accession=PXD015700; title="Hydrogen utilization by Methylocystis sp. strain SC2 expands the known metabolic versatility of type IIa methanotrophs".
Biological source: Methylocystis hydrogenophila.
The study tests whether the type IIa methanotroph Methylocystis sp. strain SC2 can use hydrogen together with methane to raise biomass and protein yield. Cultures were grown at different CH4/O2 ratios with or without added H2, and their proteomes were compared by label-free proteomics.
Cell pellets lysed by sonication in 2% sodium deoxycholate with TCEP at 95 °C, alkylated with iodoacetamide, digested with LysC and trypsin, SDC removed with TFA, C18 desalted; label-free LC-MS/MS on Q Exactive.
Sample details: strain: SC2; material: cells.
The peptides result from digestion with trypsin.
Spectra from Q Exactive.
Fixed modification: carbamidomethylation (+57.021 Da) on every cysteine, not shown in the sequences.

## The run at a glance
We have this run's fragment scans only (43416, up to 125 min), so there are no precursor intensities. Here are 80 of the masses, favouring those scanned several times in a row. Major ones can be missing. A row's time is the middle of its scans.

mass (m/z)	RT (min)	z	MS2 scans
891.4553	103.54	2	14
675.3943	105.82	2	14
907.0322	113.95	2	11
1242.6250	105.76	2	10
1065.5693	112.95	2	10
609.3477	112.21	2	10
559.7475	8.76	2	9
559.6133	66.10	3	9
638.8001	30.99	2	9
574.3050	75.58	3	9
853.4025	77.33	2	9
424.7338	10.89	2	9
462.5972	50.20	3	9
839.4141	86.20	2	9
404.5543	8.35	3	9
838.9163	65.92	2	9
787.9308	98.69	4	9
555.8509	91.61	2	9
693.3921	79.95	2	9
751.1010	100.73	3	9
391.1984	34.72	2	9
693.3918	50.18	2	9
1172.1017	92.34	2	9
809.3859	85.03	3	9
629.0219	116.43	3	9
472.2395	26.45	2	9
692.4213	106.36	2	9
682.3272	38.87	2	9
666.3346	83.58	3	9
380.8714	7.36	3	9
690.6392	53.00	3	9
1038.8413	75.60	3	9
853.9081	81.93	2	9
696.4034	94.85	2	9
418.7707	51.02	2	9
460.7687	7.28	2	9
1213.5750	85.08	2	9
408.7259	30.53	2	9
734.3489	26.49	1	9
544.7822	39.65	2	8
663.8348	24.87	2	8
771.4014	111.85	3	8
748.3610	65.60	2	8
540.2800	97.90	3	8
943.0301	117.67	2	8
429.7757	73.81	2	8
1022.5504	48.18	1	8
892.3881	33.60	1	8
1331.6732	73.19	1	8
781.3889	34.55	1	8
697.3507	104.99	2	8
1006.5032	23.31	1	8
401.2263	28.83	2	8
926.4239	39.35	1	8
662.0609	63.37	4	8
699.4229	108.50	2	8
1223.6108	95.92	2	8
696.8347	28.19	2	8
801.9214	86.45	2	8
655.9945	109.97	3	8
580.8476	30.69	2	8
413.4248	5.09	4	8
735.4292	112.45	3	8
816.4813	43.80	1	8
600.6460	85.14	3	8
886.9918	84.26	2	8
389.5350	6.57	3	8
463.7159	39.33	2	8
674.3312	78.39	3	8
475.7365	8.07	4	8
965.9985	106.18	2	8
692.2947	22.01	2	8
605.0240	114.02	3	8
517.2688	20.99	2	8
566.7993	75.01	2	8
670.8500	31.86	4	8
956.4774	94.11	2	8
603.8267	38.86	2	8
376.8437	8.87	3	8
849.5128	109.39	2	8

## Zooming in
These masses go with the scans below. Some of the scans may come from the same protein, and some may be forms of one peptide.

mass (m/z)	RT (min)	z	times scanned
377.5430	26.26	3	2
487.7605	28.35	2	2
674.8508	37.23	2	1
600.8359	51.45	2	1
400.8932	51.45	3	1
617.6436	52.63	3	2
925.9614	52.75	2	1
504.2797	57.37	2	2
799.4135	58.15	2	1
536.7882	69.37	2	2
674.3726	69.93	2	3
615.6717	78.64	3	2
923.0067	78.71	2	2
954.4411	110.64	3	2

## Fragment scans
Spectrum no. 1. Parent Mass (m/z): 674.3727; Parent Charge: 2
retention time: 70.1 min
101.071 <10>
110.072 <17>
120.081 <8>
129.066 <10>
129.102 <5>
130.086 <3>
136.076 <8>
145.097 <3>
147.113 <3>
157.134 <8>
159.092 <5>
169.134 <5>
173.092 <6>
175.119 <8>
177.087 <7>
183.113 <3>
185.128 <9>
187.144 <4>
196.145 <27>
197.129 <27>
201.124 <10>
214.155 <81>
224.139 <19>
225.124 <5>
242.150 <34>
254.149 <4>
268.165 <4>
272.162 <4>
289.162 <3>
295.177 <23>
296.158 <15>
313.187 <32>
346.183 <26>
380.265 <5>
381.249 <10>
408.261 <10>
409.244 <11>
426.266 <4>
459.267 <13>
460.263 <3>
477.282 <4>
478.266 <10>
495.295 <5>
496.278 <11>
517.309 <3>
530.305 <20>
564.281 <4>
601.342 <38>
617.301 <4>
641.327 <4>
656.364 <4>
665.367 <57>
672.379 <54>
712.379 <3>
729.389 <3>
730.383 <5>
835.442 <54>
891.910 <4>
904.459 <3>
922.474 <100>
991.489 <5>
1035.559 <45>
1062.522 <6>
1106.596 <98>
Explained peaks: 175.119 [y1]; 289.162 [y3]; 346.183 [y4]; 459.267 [y5]; 530.305 [y6]; 601.342 [y7]; 672.379 [y8]; 835.442 [y9]; 922.474 [y10]; 1035.559 [y11]; 1106.596 [y12]; 242.150 [b2]; 313.187 [b3]; 904.459 [y10-H2O]; 224.139 [b2-H2O]; 225.124 [b2-NH3]; 295.177 [b3-H2O]; 296.158 [b3-NH3]; 408.261 [b4-H2O]; 409.244 [b4-NH3]; 495.295 [b5-H2O]; 496.278 [b5-NH3]; 729.389 [b7-H2O]; 730.383 [b7-NH3]; 101.071 [a1]; 214.155 [a2]; 665.367 [precursor-H2O²⁺]; 157.134 [int IA-CO]; 183.113 [int LS-H2O]; 185.128 [int IA]; 201.124 [int LS]; 254.149 [int ALS-H2O]; 272.162 [int ALS]; 136.076 [imm. Y]
Peptide call: QIALSYAAAIGGGR
Posterior probability: 99%

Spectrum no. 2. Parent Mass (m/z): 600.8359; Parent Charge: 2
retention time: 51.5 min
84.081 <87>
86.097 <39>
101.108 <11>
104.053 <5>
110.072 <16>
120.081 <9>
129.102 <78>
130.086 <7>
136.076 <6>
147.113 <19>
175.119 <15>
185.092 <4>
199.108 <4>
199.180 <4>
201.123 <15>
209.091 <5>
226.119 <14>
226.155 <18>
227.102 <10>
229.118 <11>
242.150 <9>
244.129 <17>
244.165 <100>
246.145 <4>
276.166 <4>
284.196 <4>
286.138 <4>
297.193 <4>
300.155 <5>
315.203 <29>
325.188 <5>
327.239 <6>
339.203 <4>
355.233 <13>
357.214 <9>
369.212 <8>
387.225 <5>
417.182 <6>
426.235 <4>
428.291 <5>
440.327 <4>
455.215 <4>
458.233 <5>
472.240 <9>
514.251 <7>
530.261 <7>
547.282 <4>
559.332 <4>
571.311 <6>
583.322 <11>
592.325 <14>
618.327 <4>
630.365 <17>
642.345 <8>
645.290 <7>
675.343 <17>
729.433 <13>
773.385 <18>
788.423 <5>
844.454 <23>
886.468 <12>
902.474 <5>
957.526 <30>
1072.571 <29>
Explained peaks: 147.113 [y1]; 244.165 [y2]; 315.203 [y3]; 428.291 [y4]; 559.332 [y5]; 630.365 [y6]; 729.433 [y7]; 844.454 [y8]; 1072.571 [y10]; 244.129 [b2]; 357.214 [b3]; 472.240 [b4]; 571.311 [b5]; 642.345 [b6]; 773.385 [b7]; 886.468 [b8]; 129.102 [y1-H2O]; 130.086 [y1-NH3]; 226.155 [y2-H2O]; 297.193 [y3-H2O]; 226.119 [b2-H2O]; 227.102 [b2-NH3]; 339.203 [b3-H2O]; 455.215 [b4-NH3]; 101.108 [a1]; 592.325 [precursor-NH3²⁺]; 201.123 [int DI-CO]; 229.118 [int DI]; 286.138 [int DVA]; 417.182 [int DVAM]; 84.081 [imm. K-NH3]; 86.097 [imm. L/I]; 104.053 [imm. M]
Peptide call: KDIDVAMIAPK
Posterior probability: 99%

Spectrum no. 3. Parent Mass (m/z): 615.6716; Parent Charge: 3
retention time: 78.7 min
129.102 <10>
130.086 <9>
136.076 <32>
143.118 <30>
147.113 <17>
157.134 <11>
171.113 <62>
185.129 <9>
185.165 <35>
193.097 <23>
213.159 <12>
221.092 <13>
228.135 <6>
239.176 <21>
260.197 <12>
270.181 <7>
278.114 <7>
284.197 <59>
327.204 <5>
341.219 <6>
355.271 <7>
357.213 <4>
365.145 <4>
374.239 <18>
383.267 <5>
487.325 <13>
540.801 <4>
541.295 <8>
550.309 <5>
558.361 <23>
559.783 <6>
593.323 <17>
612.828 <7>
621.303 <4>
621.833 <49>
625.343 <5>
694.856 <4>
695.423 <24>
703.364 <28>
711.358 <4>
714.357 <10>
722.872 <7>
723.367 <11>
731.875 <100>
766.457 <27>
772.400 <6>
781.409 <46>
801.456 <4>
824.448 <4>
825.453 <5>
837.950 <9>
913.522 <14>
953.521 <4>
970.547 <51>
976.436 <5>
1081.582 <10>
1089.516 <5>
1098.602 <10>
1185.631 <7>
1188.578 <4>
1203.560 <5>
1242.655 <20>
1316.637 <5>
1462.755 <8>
Explained peaks: 147.113 [y1]; 260.197 [y2]; 374.239 [y3]; 487.325 [y4]; 558.361 [y5]; 695.423 [y6]; 766.457 [y7]; 913.522 [y8]; 970.547 [y9]; 1098.602 [y10]; 1185.631 [y11]; 593.323 [y11²⁺]; 1242.655 [y12]; 621.833 [y12²⁺]; 703.364 [y13²⁺]; 1462.755 [y14]; 731.875 [y14²⁺]; 781.409 [y15²⁺]; 837.950 [y16²⁺]; 171.113 [b2]; 284.197 [b3]; 383.267 [b4]; 129.102 [y1-H2O]; 130.086 [y1-NH3]; 357.213 [y3-NH3]; 953.521 [y9-NH3]; 1081.582 [y10-NH3]; 541.295 [y10-NH3²⁺]; 612.828 [y12-H2O²⁺]; 694.856 [y13-NH3²⁺]; 722.872 [y14-H2O²⁺]; 723.367 [y14-NH3²⁺]; 772.400 [y15-H2O²⁺]; 143.118 [a2]; 355.271 [a4]; 157.134 [int AI-CO]; 185.129 [int AI]; 185.165 [int IV-CO]; 193.097 [int GY-CO]; 213.159 [int IV]; 221.092 [int GY]; 228.135 [int LN]; 270.181 [int IVG]; 278.114 [int GYG]; 341.219 [int LNL]; 365.145 [int GYGS]; 136.076 [imm. Y]
Peptide call: VAIVGYGSQGFAHALNLK
Posterior probability: 99%

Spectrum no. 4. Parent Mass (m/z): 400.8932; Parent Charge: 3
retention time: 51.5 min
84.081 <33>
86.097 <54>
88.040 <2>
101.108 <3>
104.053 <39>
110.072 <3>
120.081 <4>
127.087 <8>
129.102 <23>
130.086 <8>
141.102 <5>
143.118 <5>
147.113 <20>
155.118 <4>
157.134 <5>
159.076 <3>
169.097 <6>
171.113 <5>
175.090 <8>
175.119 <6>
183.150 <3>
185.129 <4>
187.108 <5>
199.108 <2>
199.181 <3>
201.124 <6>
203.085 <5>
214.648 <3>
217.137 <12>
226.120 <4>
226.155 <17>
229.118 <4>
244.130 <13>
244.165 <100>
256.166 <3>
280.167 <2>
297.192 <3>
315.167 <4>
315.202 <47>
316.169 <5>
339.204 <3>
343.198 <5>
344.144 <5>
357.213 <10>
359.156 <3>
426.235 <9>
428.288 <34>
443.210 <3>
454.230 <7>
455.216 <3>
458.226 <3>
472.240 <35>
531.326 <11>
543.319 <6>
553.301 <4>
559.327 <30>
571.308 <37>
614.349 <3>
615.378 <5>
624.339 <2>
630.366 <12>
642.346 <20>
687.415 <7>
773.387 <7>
Same neutral mass as scan 2, at another charge and at about the same time. The peaks in common include scan 2's b6, b7, y1, y2, y3, y4, y5 and y6.
Explained peaks: 147.113 [y1]; 244.165 [y2]; 315.202 [y3]; 428.288 [y4]; 214.648 [y4²⁺]; 559.327 [y5]; 280.167 [y5²⁺]; 630.366 [y6]; 244.130 [b2]; 357.213 [b3]; 472.240 [b4]; 571.308 [b5]; 642.346 [b6]; 773.387 [b7]; 129.102 [y1-H2O]; 130.086 [y1-NH3]; 226.155 [y2-H2O]; 297.192 [y3-H2O]; 226.120 [b2-H2O]; 339.204 [b3-H2O]; 454.230 [b4-H2O]; 455.216 [b4-NH3]; 553.301 [b5-H2O]; 624.339 [b6-H2O]; 101.108 [a1]; 614.349 [a6]; 141.102 [int AP-CO]; 143.118 [int VA-CO]; 157.134 [int IA-CO]; 169.097 [int AP]; 171.113 [int VA]; 175.090 [int AM-CO]; 185.129 [int IA]; 201.124 [int DI-CO]; 203.085 [int AM]; 229.118 [int DI]; 316.169 [int AMI]; 344.144 [int DID]; 443.210 [int DIDV]; 84.081 [imm. K-NH3]; 86.097 [imm. L/I]; 88.040 [imm. D]; 104.053 [imm. M]
Peptide call: KDIDVAMIAPK
Posterior probability: 99%

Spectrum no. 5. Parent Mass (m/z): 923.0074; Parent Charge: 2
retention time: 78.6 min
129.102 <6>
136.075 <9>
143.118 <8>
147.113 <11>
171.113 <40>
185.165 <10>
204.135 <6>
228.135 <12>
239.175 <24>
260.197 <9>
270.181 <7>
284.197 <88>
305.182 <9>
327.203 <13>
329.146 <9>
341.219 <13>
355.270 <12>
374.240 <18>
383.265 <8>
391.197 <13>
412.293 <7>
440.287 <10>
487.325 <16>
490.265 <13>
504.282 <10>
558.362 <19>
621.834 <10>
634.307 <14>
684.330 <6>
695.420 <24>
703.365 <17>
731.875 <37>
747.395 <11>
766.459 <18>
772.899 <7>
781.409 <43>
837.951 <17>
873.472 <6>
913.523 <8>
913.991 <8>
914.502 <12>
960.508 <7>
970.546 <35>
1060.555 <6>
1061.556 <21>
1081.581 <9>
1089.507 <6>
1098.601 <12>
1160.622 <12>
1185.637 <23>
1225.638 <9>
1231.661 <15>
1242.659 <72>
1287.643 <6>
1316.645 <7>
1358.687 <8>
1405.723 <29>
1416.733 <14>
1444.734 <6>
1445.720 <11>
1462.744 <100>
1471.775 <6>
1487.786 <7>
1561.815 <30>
Same neutral mass as scan 3, at another charge and at about the same time. The peaks in common include scan 3's y11, y12, y12²⁺, y13²⁺, y14, y14²⁺, y15²⁺ and y16²⁺.
Explained peaks: 147.113 [y1]; 260.197 [y2]; 374.240 [y3]; 487.325 [y4]; 558.362 [y5]; 695.420 [y6]; 766.459 [y7]; 913.523 [y8]; 970.546 [y9]; 1098.601 [y10]; 1185.637 [y11]; 1242.659 [y12]; 621.834 [y12²⁺]; 1405.723 [y13]; 703.365 [y13²⁺]; 1462.744 [y14]; 731.875 [y14²⁺]; 1561.815 [y15]; 781.409 [y15²⁺]; 837.951 [y16²⁺]; 873.472 [y17²⁺]; 171.113 [b2]; 284.197 [b3]; 383.265 [b4]; 440.287 [b5]; 1287.643 [b13]; 1358.687 [b14]; 1471.775 [b15]; 129.102 [y1-H2O]; 1081.581 [y10-NH3]; 1225.638 [y12-NH3]; 1444.734 [y14-H2O]; 1445.720 [y14-NH3]; 772.899 [y15-NH3²⁺]; 143.118 [a2]; 355.270 [a4]; 412.293 [a5]; 913.991 [precursor-H2O²⁺]; 228.135 [int LN]; 270.181 [int IVG]; 341.219 [int LNL]; 136.075 [imm. Y]
Peptide call: VAIVGYGSQGFAHALNLK
Posterior probability: 99%

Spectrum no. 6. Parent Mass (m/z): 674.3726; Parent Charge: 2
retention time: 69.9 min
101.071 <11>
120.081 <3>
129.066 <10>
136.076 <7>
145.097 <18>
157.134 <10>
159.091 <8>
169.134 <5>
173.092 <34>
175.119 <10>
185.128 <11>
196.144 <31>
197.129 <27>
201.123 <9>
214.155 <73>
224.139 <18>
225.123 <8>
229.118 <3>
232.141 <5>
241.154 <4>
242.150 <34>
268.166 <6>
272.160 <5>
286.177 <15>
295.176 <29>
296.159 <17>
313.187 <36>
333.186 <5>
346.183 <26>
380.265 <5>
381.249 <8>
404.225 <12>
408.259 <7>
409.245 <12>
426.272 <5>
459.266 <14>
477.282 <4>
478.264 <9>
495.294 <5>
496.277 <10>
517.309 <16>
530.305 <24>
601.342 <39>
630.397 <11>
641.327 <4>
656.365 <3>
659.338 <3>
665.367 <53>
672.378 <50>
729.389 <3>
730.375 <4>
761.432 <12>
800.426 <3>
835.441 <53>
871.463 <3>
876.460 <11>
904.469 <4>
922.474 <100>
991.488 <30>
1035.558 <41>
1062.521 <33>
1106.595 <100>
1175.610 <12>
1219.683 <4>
Same precursor as scan 1 and at about the same time. The peaks in common include that scan's y5, y6, y7, y8, y9, y10, y11 and y12.
Explained peaks: 175.119 [y1]; 232.141 [y2]; 346.183 [y4]; 459.266 [y5]; 530.305 [y6]; 601.342 [y7]; 672.378 [y8]; 835.441 [y9]; 922.474 [y10]; 1035.558 [y11]; 1106.595 [y12]; 1219.683 [y13]; 242.150 [b2]; 313.187 [b3]; 426.272 [b4]; 904.469 [y10-H2O]; 224.139 [b2-H2O]; 225.123 [b2-NH3]; 295.176 [b3-H2O]; 296.159 [b3-NH3]; 408.259 [b4-H2O]; 409.245 [b4-NH3]; 495.294 [b5-H2O]; 496.277 [b5-NH3]; 659.338 [b6-NH3]; 729.389 [b7-H2O]; 730.375 [b7-NH3]; 800.426 [b8-H2O]; 871.463 [b9-H2O]; 101.071 [a1]; 214.155 [a2]; 665.367 [precursor-H2O²⁺]; 157.134 [int IA-CO]; 185.128 [int IA]; 201.123 [int LS]; 272.160 [int ALS]; 136.076 [imm. Y]
Peptide call: QIALSYAAAIGGGR
Posterior probability: 99%

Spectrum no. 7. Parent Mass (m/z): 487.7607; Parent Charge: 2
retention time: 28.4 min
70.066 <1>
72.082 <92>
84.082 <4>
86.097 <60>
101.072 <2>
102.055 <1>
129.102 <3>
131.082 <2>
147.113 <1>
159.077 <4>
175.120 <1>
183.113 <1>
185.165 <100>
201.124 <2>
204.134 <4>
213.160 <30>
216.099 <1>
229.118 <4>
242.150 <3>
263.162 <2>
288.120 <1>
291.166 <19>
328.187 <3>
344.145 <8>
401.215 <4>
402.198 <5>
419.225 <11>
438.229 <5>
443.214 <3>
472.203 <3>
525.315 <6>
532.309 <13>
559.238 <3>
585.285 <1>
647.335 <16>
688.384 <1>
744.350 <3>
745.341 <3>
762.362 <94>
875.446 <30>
Explained peaks: 147.113 [y1]; 204.134 [y2]; 291.166 [y3]; 419.225 [y4]; 532.309 [y5]; 647.335 [y6]; 762.362 [y7]; 875.446 [y8]; 438.229 [y8²⁺]; 213.160 [b2]; 328.187 [b3]; 443.214 [b4]; 129.102 [y1-H2O]; 401.215 [y4-H2O]; 402.198 [y4-NH3]; 744.350 [y7-H2O]; 745.341 [y7-NH3]; 185.165 [a2]; 201.124 [int LD-CO]; 216.099 [int QS]; 229.118 [int LD]; 242.150 [int IQ]; 344.145 [int LDD]; 472.203 [int DDIQ]; 72.082 [imm. V]; 84.082 [imm. K-NH3]; 86.097 [imm. L/I]; 101.072 [imm. Q]
Peptide call: VLDDIQSGK
Posterior probability: 99%

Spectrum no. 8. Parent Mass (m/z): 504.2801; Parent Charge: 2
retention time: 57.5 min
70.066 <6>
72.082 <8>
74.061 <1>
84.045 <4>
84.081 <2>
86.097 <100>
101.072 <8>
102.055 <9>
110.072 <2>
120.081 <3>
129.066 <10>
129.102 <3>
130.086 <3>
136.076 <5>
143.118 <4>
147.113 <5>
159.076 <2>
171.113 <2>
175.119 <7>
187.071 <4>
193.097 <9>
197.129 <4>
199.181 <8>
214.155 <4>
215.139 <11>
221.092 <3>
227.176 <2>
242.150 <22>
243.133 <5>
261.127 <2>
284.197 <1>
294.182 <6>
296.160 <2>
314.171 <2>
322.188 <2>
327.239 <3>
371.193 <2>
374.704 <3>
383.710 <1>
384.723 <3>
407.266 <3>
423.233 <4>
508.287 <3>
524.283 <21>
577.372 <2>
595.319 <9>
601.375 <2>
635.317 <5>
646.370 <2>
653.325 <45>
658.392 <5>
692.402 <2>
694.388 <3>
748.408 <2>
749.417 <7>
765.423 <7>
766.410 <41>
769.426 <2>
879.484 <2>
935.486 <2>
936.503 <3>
Explained peaks: 175.119 [y1]; 322.188 [y2]; 423.233 [y3]; 524.283 [y4]; 653.325 [y5]; 766.410 [y6]; 383.710 [y6²⁺]; 129.066 [b2]; 242.150 [b3]; 635.317 [y5-H2O]; 374.704 [y6-H2O²⁺]; 101.072 [a2]; 214.155 [a3]; 143.118 [int GI-CO]; 171.113 [int GI]; 199.181 [int II-CO]; 215.139 [int IE-CO]; 227.176 [int II]; 243.133 [int IE]; 284.197 [int GII]; 74.061 [imm. T]; 84.045 [imm. E-H2O]; 86.097 [imm. L/I]; 102.055 [imm. E]; 120.081 [imm. F]
Peptide call: AGIIETTFR
Posterior probability: 99%
Another precursor seems to contribute: AGEGDGLLFK/2 at m/z 503.76, with 147.113 [y1]; 294.182 [y2]; 407.266 [y3]; 577.372 [y5]; 692.402 [y6]; 749.417 [y7]; 935.486 [y9]

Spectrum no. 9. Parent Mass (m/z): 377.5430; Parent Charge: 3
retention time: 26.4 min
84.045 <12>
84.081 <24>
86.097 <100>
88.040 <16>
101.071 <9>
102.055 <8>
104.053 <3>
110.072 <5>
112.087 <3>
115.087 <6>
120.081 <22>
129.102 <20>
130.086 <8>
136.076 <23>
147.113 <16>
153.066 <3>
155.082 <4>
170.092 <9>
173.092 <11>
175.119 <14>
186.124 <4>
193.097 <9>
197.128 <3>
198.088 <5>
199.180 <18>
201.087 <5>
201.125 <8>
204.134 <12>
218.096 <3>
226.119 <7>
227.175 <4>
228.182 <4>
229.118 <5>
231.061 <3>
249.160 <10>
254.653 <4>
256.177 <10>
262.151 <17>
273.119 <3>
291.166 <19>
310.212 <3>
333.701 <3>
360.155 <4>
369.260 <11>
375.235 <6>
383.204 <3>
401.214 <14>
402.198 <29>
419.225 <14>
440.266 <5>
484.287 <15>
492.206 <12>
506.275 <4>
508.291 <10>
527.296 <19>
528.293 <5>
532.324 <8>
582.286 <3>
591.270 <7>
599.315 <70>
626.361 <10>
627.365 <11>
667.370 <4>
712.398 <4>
Relative to scan 7, this peptide measures about 156.10 Da heavier. Shared peaks include that scan's y1, y2, y3 and y4. Moved by the same mass: scan 7's b2 to 369.260 (b3 here), b3 to 484.287 (b4 here), b4 to 599.315 (b5 here).
Explained peaks: 147.113 [y1]; 204.134 [y2]; 291.166 [y3]; 419.225 [y4]; 256.177 [b2]; 369.260 [b3]; 484.287 [b4]; 599.315 [b5]; 712.398 [b6]; 129.102 [y1-H2O]; 130.086 [y1-NH3]; 186.124 [y2-H2O]; 401.214 [y4-H2O]; 402.198 [y4-NH3]; 120.081 [b2-NH3²⁺]; 582.286 [b5-NH3]; 228.182 [a2]; 201.125 [int LD-CO]; 229.118 [int LD]; 231.061 [int DD]; 273.119 [int QSG]; 84.045 [imm. Q-NH3]; 84.081 [imm. K-NH3]; 86.097 [imm. L/I]; 88.040 [imm. D]; 101.071 [imm. Q]; 112.087 [imm. R-NH3]
Peptide call: RVLDDIQSGK
Posterior probability: 99%

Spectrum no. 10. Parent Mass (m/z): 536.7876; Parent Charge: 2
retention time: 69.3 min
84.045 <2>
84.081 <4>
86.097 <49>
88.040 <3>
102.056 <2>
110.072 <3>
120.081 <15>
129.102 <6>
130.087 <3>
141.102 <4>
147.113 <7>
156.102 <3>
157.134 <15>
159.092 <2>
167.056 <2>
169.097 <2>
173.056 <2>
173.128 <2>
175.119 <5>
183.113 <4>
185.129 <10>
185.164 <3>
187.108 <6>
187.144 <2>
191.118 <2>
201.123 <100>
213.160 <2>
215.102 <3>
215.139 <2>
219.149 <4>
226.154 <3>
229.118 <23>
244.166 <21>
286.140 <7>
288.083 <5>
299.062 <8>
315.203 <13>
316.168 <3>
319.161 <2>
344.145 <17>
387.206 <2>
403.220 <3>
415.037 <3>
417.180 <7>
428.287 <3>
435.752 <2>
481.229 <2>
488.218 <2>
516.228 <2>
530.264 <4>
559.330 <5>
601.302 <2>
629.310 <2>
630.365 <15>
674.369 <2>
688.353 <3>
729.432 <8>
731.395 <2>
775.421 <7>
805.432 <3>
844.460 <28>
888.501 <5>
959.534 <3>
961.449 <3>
Relative to scan 2, this peptide measures about 128.10 Da lighter. Recurring here: scan 2's y1, y2, y3, y4, y5, y6, y7 and y8. Shifted by that mass: that scan's b3 to 229.118 (b2 here), b4 to 344.145 (b3 here).
Explained peaks: 147.113 [y1]; 244.166 [y2]; 315.203 [y3]; 428.287 [y4]; 559.330 [y5]; 630.365 [y6]; 729.432 [y7]; 844.460 [y8]; 229.118 [b2]; 344.145 [b3]; 129.102 [y1-H2O]; 130.087 [y1-NH3]; 226.154 [y2-H2O]; 88.040 [a1]; 201.123 [a2]; 141.102 [int AP-CO]; 169.097 [int AP]; 187.108 [int DV-CO]; 215.102 [int DV]; 286.140 [int DVA]; 316.168 [int AMI]; 387.206 [int AMIA]; 417.180 [int DVAM]; 84.081 [imm. K-NH3]; 86.097 [imm. L/I]
Peptide call: DIDVAMIAPK
Posterior probability: 99%
Another precursor seems to contribute: LALTDDALIK/2 at m/z 536.82, with 185.129 [b2]; 629.310 [b6]; 674.369 [y6]; 775.421 [y7]; 888.501 [y8]

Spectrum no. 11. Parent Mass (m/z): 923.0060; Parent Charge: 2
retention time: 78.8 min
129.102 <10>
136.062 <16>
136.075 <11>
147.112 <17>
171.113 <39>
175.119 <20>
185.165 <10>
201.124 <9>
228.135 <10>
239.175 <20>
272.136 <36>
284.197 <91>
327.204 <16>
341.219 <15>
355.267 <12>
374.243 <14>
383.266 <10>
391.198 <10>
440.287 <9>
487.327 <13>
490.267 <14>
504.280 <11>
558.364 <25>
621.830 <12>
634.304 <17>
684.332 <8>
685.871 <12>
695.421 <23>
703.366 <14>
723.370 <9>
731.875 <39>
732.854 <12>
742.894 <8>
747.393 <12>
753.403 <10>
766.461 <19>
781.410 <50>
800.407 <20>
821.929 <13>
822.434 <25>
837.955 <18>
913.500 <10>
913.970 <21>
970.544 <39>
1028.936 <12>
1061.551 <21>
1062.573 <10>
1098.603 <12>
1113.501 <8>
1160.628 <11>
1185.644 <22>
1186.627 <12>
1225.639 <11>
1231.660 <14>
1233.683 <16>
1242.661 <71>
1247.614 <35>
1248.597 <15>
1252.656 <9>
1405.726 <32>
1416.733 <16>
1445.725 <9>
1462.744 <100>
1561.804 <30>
Same precursor as scan 5 and at about the same time. Recurring here: scan 5's y12²⁺, y13, y13²⁺, y14, y14²⁺, y15, y15²⁺ and y16²⁺.
Explained peaks: 147.112 [y1]; 374.243 [y3]; 487.327 [y4]; 558.364 [y5]; 695.421 [y6]; 766.461 [y7]; 970.544 [y9]; 1098.603 [y10]; 1185.644 [y11]; 1242.661 [y12]; 621.830 [y12²⁺]; 1405.726 [y13]; 703.366 [y13²⁺]; 1462.744 [y14]; 731.875 [y14²⁺]; 1561.804 [y15]; 781.410 [y15²⁺]; 837.955 [y16²⁺]; 171.113 [b2]; 284.197 [b3]; 383.266 [b4]; 440.287 [b5]; 747.393 [b8]; 129.102 [y1-H2O]; 1225.639 [y12-NH3]; 1445.725 [y14-NH3]; 723.370 [y14-NH3²⁺]; 1061.551 [b11-H2O]; 228.135 [int LN]; 341.219 [int LNL]; 136.075 [imm. Y]
Peptide call: VAIVGYGSQGFAHALNLK
Posterior probability: 99%

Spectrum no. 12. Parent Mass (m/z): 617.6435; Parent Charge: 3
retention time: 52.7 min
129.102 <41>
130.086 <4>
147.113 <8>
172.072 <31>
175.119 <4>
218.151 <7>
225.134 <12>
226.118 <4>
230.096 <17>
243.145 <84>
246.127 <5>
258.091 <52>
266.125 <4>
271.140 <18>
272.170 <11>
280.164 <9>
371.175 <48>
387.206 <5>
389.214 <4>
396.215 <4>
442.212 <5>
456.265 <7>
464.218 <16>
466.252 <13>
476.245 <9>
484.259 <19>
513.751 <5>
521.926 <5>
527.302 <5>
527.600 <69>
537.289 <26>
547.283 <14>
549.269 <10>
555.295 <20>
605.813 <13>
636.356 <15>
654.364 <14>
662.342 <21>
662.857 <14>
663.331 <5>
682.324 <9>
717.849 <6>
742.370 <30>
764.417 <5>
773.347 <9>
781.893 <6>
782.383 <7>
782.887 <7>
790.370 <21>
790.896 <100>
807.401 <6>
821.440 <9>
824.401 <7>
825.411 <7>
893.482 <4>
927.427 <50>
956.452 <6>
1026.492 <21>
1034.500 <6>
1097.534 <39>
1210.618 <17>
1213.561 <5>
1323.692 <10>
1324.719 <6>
Explained peaks: 147.113 [y1]; 218.151 [y2]; 389.214 [y4]; 476.245 [y5]; 547.283 [y6]; 790.370 [y8]; 927.427 [y9]; 464.218 [y9²⁺]; 1026.492 [y10]; 513.751 [y10²⁺]; 1097.534 [y11]; 549.269 [y11²⁺]; 1210.618 [y12]; 605.813 [y12²⁺]; 1323.692 [y13]; 742.370 [y14²⁺]; 790.896 [y15²⁺]; 172.072 [b3]; 271.140 [b4]; 129.102 [y1-H2O]; 130.086 [y1-NH3]; 773.347 [y8-NH3]; 781.893 [y15-H2O²⁺]; 782.383 [y15-NH3²⁺]; 243.145 [a4]; 230.096 [int PC-CO]; 258.091 [int PC]; 266.125 [int HQ]; 371.175 [int PCL]; 387.206 [int CLI]; 484.259 [int PCLI]; 555.295 [int PCLIA]; 654.364 [int PCLIAV]; 782.887 [y15-NH3²⁺+i]
Peptide call: GGGVPCLIAVHQDASGNAK
Posterior probability: 99%
Another precursor seems to contribute: GPVGHAFASMAGQVAGHPR/3 at m/z 616.31, with 175.119 [y1]; 272.170 [y2]; 466.252 [y4]; 537.289 [y5]; 636.356 [y6]; 764.417 [y7]; 821.440 [y8]; 824.401 [b9]

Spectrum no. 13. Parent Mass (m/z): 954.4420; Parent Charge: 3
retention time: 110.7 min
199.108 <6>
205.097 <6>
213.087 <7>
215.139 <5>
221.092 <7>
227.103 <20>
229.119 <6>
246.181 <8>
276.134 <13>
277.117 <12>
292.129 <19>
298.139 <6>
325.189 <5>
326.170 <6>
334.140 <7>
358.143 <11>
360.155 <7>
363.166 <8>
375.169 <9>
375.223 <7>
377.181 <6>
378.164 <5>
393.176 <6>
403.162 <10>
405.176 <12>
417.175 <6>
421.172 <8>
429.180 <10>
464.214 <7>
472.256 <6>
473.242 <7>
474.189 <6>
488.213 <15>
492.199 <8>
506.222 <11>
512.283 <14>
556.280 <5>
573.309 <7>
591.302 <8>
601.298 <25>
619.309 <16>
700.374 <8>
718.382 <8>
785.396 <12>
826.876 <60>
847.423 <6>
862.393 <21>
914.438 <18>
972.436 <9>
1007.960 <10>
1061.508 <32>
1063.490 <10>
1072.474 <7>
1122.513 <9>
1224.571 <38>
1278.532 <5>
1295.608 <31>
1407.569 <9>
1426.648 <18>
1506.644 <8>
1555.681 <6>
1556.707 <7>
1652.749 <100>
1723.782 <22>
Explained peaks: 246.181 [y2]; 375.223 [y3]; 512.283 [y4]; 785.396 [y6]; 914.438 [y7]; 1061.508 [y8]; 1224.571 [y9]; 1295.608 [y10]; 1426.648 [y11]; 1555.681 [y12]; 1652.749 [y13]; 826.876 [y13²⁺]; 1723.782 [y14]; 862.393 [y14²⁺]; 972.436 [y16²⁺]; 1007.960 [y17²⁺]; 1072.474 [y18²⁺]; 276.134 [b3]; 405.176 [b4]; 506.222 [b5]; 619.309 [b6]; 718.382 [b7]; 847.423 [b8]; 488.213 [b5-H2O]; 601.298 [b6-H2O]; 377.181 [a4]; 199.108 [int PE-CO]; 205.097 [int GF]; 215.139 [int TL]; 221.092 [int GY]; 227.103 [int PE]; 229.119 [int VE]; 277.117 [int FE]; 292.129 [int AGY]; 298.139 [int APE]; 334.140 [int GFE]; 358.143 [int PEM]; 360.155 [int FET-H2O]; 363.166 [int AGYA]; 378.164 [int FET]; 403.162 [int ECL]; 421.172 [int EAGY]; 429.180 [int APEM]
Peptide call: AGFETLVEAGYAPEMAYFECLHEVK
Posterior probability: 99%

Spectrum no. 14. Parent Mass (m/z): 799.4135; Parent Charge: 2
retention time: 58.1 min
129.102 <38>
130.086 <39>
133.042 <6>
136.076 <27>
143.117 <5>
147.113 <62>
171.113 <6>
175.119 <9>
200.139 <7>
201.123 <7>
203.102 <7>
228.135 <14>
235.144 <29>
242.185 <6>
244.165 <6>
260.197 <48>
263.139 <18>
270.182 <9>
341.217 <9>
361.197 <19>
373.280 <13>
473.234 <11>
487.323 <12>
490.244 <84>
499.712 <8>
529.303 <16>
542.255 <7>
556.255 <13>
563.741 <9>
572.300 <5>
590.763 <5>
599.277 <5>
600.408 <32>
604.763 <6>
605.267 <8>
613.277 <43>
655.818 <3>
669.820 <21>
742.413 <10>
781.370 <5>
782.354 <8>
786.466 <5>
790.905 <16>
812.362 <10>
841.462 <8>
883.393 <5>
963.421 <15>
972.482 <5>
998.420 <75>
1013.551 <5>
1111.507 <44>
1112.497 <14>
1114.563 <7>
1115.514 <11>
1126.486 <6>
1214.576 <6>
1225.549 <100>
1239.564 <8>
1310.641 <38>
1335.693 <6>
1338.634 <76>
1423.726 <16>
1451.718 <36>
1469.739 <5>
Explained peaks: 147.113 [y1]; 260.197 [y2]; 373.280 [y3]; 487.323 [y4]; 600.408 [y5]; 786.466 [y7]; 529.303 [y9²⁺]; 1335.693 [y11]; 263.139 [b2]; 812.362 [b6]; 883.393 [b7]; 998.420 [b8]; 499.712 [b8²⁺]; 1111.507 [b9]; 556.255 [b9²⁺]; 1225.549 [b10]; 613.277 [b10²⁺]; 1338.634 [b11]; 669.820 [b11²⁺]; 1451.718 [b12]; 129.102 [y1-H2O]; 130.086 [y1-NH3]; 242.185 [y2-H2O]; 604.763 [b10-NH3²⁺]; 235.144 [a2]; 1310.641 [a11]; 1423.726 [a12]; 790.905 [precursor-NH3²⁺]; 200.139 [int IN-CO]; 228.135 [int IN]; 341.217 [int INL]; 136.076 [imm. Y]; 605.267 [b10-NH3²⁺+i]
Peptide call: VYYDRDADINLIK
Posterior probability: 99%

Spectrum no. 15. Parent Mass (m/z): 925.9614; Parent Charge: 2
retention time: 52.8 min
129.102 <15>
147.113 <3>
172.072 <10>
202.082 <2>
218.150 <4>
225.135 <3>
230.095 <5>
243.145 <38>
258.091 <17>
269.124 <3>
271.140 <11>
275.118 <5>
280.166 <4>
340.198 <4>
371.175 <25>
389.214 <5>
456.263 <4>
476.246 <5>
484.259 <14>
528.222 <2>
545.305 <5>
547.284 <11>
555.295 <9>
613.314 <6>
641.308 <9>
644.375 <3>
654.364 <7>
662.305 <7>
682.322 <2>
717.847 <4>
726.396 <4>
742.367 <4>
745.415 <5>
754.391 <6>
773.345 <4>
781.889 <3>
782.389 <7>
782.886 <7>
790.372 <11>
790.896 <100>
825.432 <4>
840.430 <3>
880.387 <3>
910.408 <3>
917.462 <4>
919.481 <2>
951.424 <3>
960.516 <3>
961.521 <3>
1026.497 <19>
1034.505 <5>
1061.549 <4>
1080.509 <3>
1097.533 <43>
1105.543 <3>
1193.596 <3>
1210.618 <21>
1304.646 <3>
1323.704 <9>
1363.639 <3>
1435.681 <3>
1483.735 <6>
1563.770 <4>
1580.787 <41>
Same neutral mass as scan 12, in a different charge state and at about the same time. Shared peaks include that scan's y6, y8, y10, y11, y12, y13, y14²⁺ and y15²⁺.
Explained peaks: 147.113 [y1]; 218.150 [y2]; 389.214 [y4]; 476.246 [y5]; 547.284 [y6]; 662.305 [y7]; 790.372 [y8]; 1026.497 [y10]; 1097.533 [y11]; 1210.618 [y12]; 1323.704 [y13]; 1483.735 [y14]; 742.367 [y14²⁺]; 1580.787 [y15]; 790.896 [y15²⁺]; 840.430 [y16²⁺]; 172.072 [b3]; 271.140 [b4]; 528.222 [b6]; 641.308 [b7]; 754.391 [b8]; 825.432 [b9]; 1061.549 [b11]; 1304.646 [b13]; 129.102 [y1-H2O]; 773.345 [y8-NH3]; 910.408 [y9-NH3]; 1080.509 [y11-NH3]; 1193.596 [y12-NH3]; 1563.770 [y15-NH3]; 781.889 [y15-H2O²⁺]; 782.389 [y15-NH3²⁺]; 243.145 [a4]; 613.314 [a7]; 726.396 [a8]; 230.095 [int PC-CO]; 258.091 [int PC]; 371.175 [int PCL]; 484.259 [int PCLI]; 555.295 [int PCLIA]; 654.364 [int PCLIAV]; 782.886 [y15-NH3²⁺+i]
Peptide call: GGGVPCLIAVHQDASGNAK
Posterior probability: 99%

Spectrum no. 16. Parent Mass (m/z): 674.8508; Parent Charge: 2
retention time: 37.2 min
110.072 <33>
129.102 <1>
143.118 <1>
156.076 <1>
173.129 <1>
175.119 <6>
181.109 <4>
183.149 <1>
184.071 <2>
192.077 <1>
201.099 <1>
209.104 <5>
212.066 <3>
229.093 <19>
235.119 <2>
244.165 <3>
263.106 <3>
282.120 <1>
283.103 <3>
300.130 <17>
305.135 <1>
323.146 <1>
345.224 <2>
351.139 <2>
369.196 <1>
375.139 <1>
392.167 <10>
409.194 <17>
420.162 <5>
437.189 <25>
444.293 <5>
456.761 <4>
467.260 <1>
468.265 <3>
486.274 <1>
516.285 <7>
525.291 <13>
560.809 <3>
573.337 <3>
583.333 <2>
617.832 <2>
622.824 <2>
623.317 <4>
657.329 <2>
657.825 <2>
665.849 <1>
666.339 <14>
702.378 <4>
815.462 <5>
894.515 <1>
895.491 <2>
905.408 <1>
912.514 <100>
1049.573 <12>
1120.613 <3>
Explained peaks: 175.119 [y1]; 345.224 [y3]; 444.293 [y4]; 573.337 [y5]; 702.378 [y6]; 815.462 [y7]; 912.514 [y8]; 456.761 [y8²⁺]; 1049.573 [y9]; 525.291 [y9²⁺]; 1120.613 [y10]; 560.809 [y10²⁺]; 617.832 [y11²⁺]; 229.093 [b2]; 300.130 [b3]; 437.189 [b4]; 905.408 [b8]; 895.491 [y8-NH3]; 516.285 [y9-H2O²⁺]; 212.066 [b2-NH3]; 282.120 [b3-H2O]; 283.103 [b3-NH3]; 420.162 [b4-NH3]; 201.099 [a2]; 409.194 [a4]; 665.849 [precursor-H2O²⁺]; 666.339 [precursor-NH3²⁺]; 181.109 [int AH-CO]; 209.104 [int AH]; 235.119 [int HP]; 323.146 [int NAH]; 110.072 [imm. H]
Peptide call: NNAHPIEEVGLR
Posterior probability: 99%

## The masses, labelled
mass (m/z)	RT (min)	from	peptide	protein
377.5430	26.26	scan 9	RVLDDIQSGK	ilvC
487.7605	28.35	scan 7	VLDDIQSGK	ilvC
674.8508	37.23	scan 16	NNAHPIEEVGLR	ilvC
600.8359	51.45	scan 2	KDIDVAMIAPK	ilvC
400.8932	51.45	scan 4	KDIDVAMIAPK	ilvC
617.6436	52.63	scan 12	GGGVPCLIAVHQDASGNAK	ilvC
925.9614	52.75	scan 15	GGGVPCLIAVHQDASGNAK	ilvC
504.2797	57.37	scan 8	AGIIETTFR	ilvC
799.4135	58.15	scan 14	VYYDRDADINLIK	ilvC
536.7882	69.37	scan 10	DIDVAMIAPK	ilvC
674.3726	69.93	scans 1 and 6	QIALSYAAAIGGGR	ilvC
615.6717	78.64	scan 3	VAIVGYGSQGFAHALNLK	ilvC
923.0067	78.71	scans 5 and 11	VAIVGYGSQGFAHALNLK	ilvC
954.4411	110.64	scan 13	AGFETLVEAGYAPEMAYFECLHEVK	ilvC

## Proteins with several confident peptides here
- Scans 1, 2, 3, 4, 5, 6, 7, 8, 9, 10, 11, 12, 13, 14, 15 and 16: 11 peptides of Ketol-acid reductoisomerase (NADP(+)) (ilvC, A0A3G8MA55, Methylocystis rosea). These scans cover residues 3-15, 19-36, 121-131, 144-185, 209-233, 277-286 and 309-320 of its 339 residues.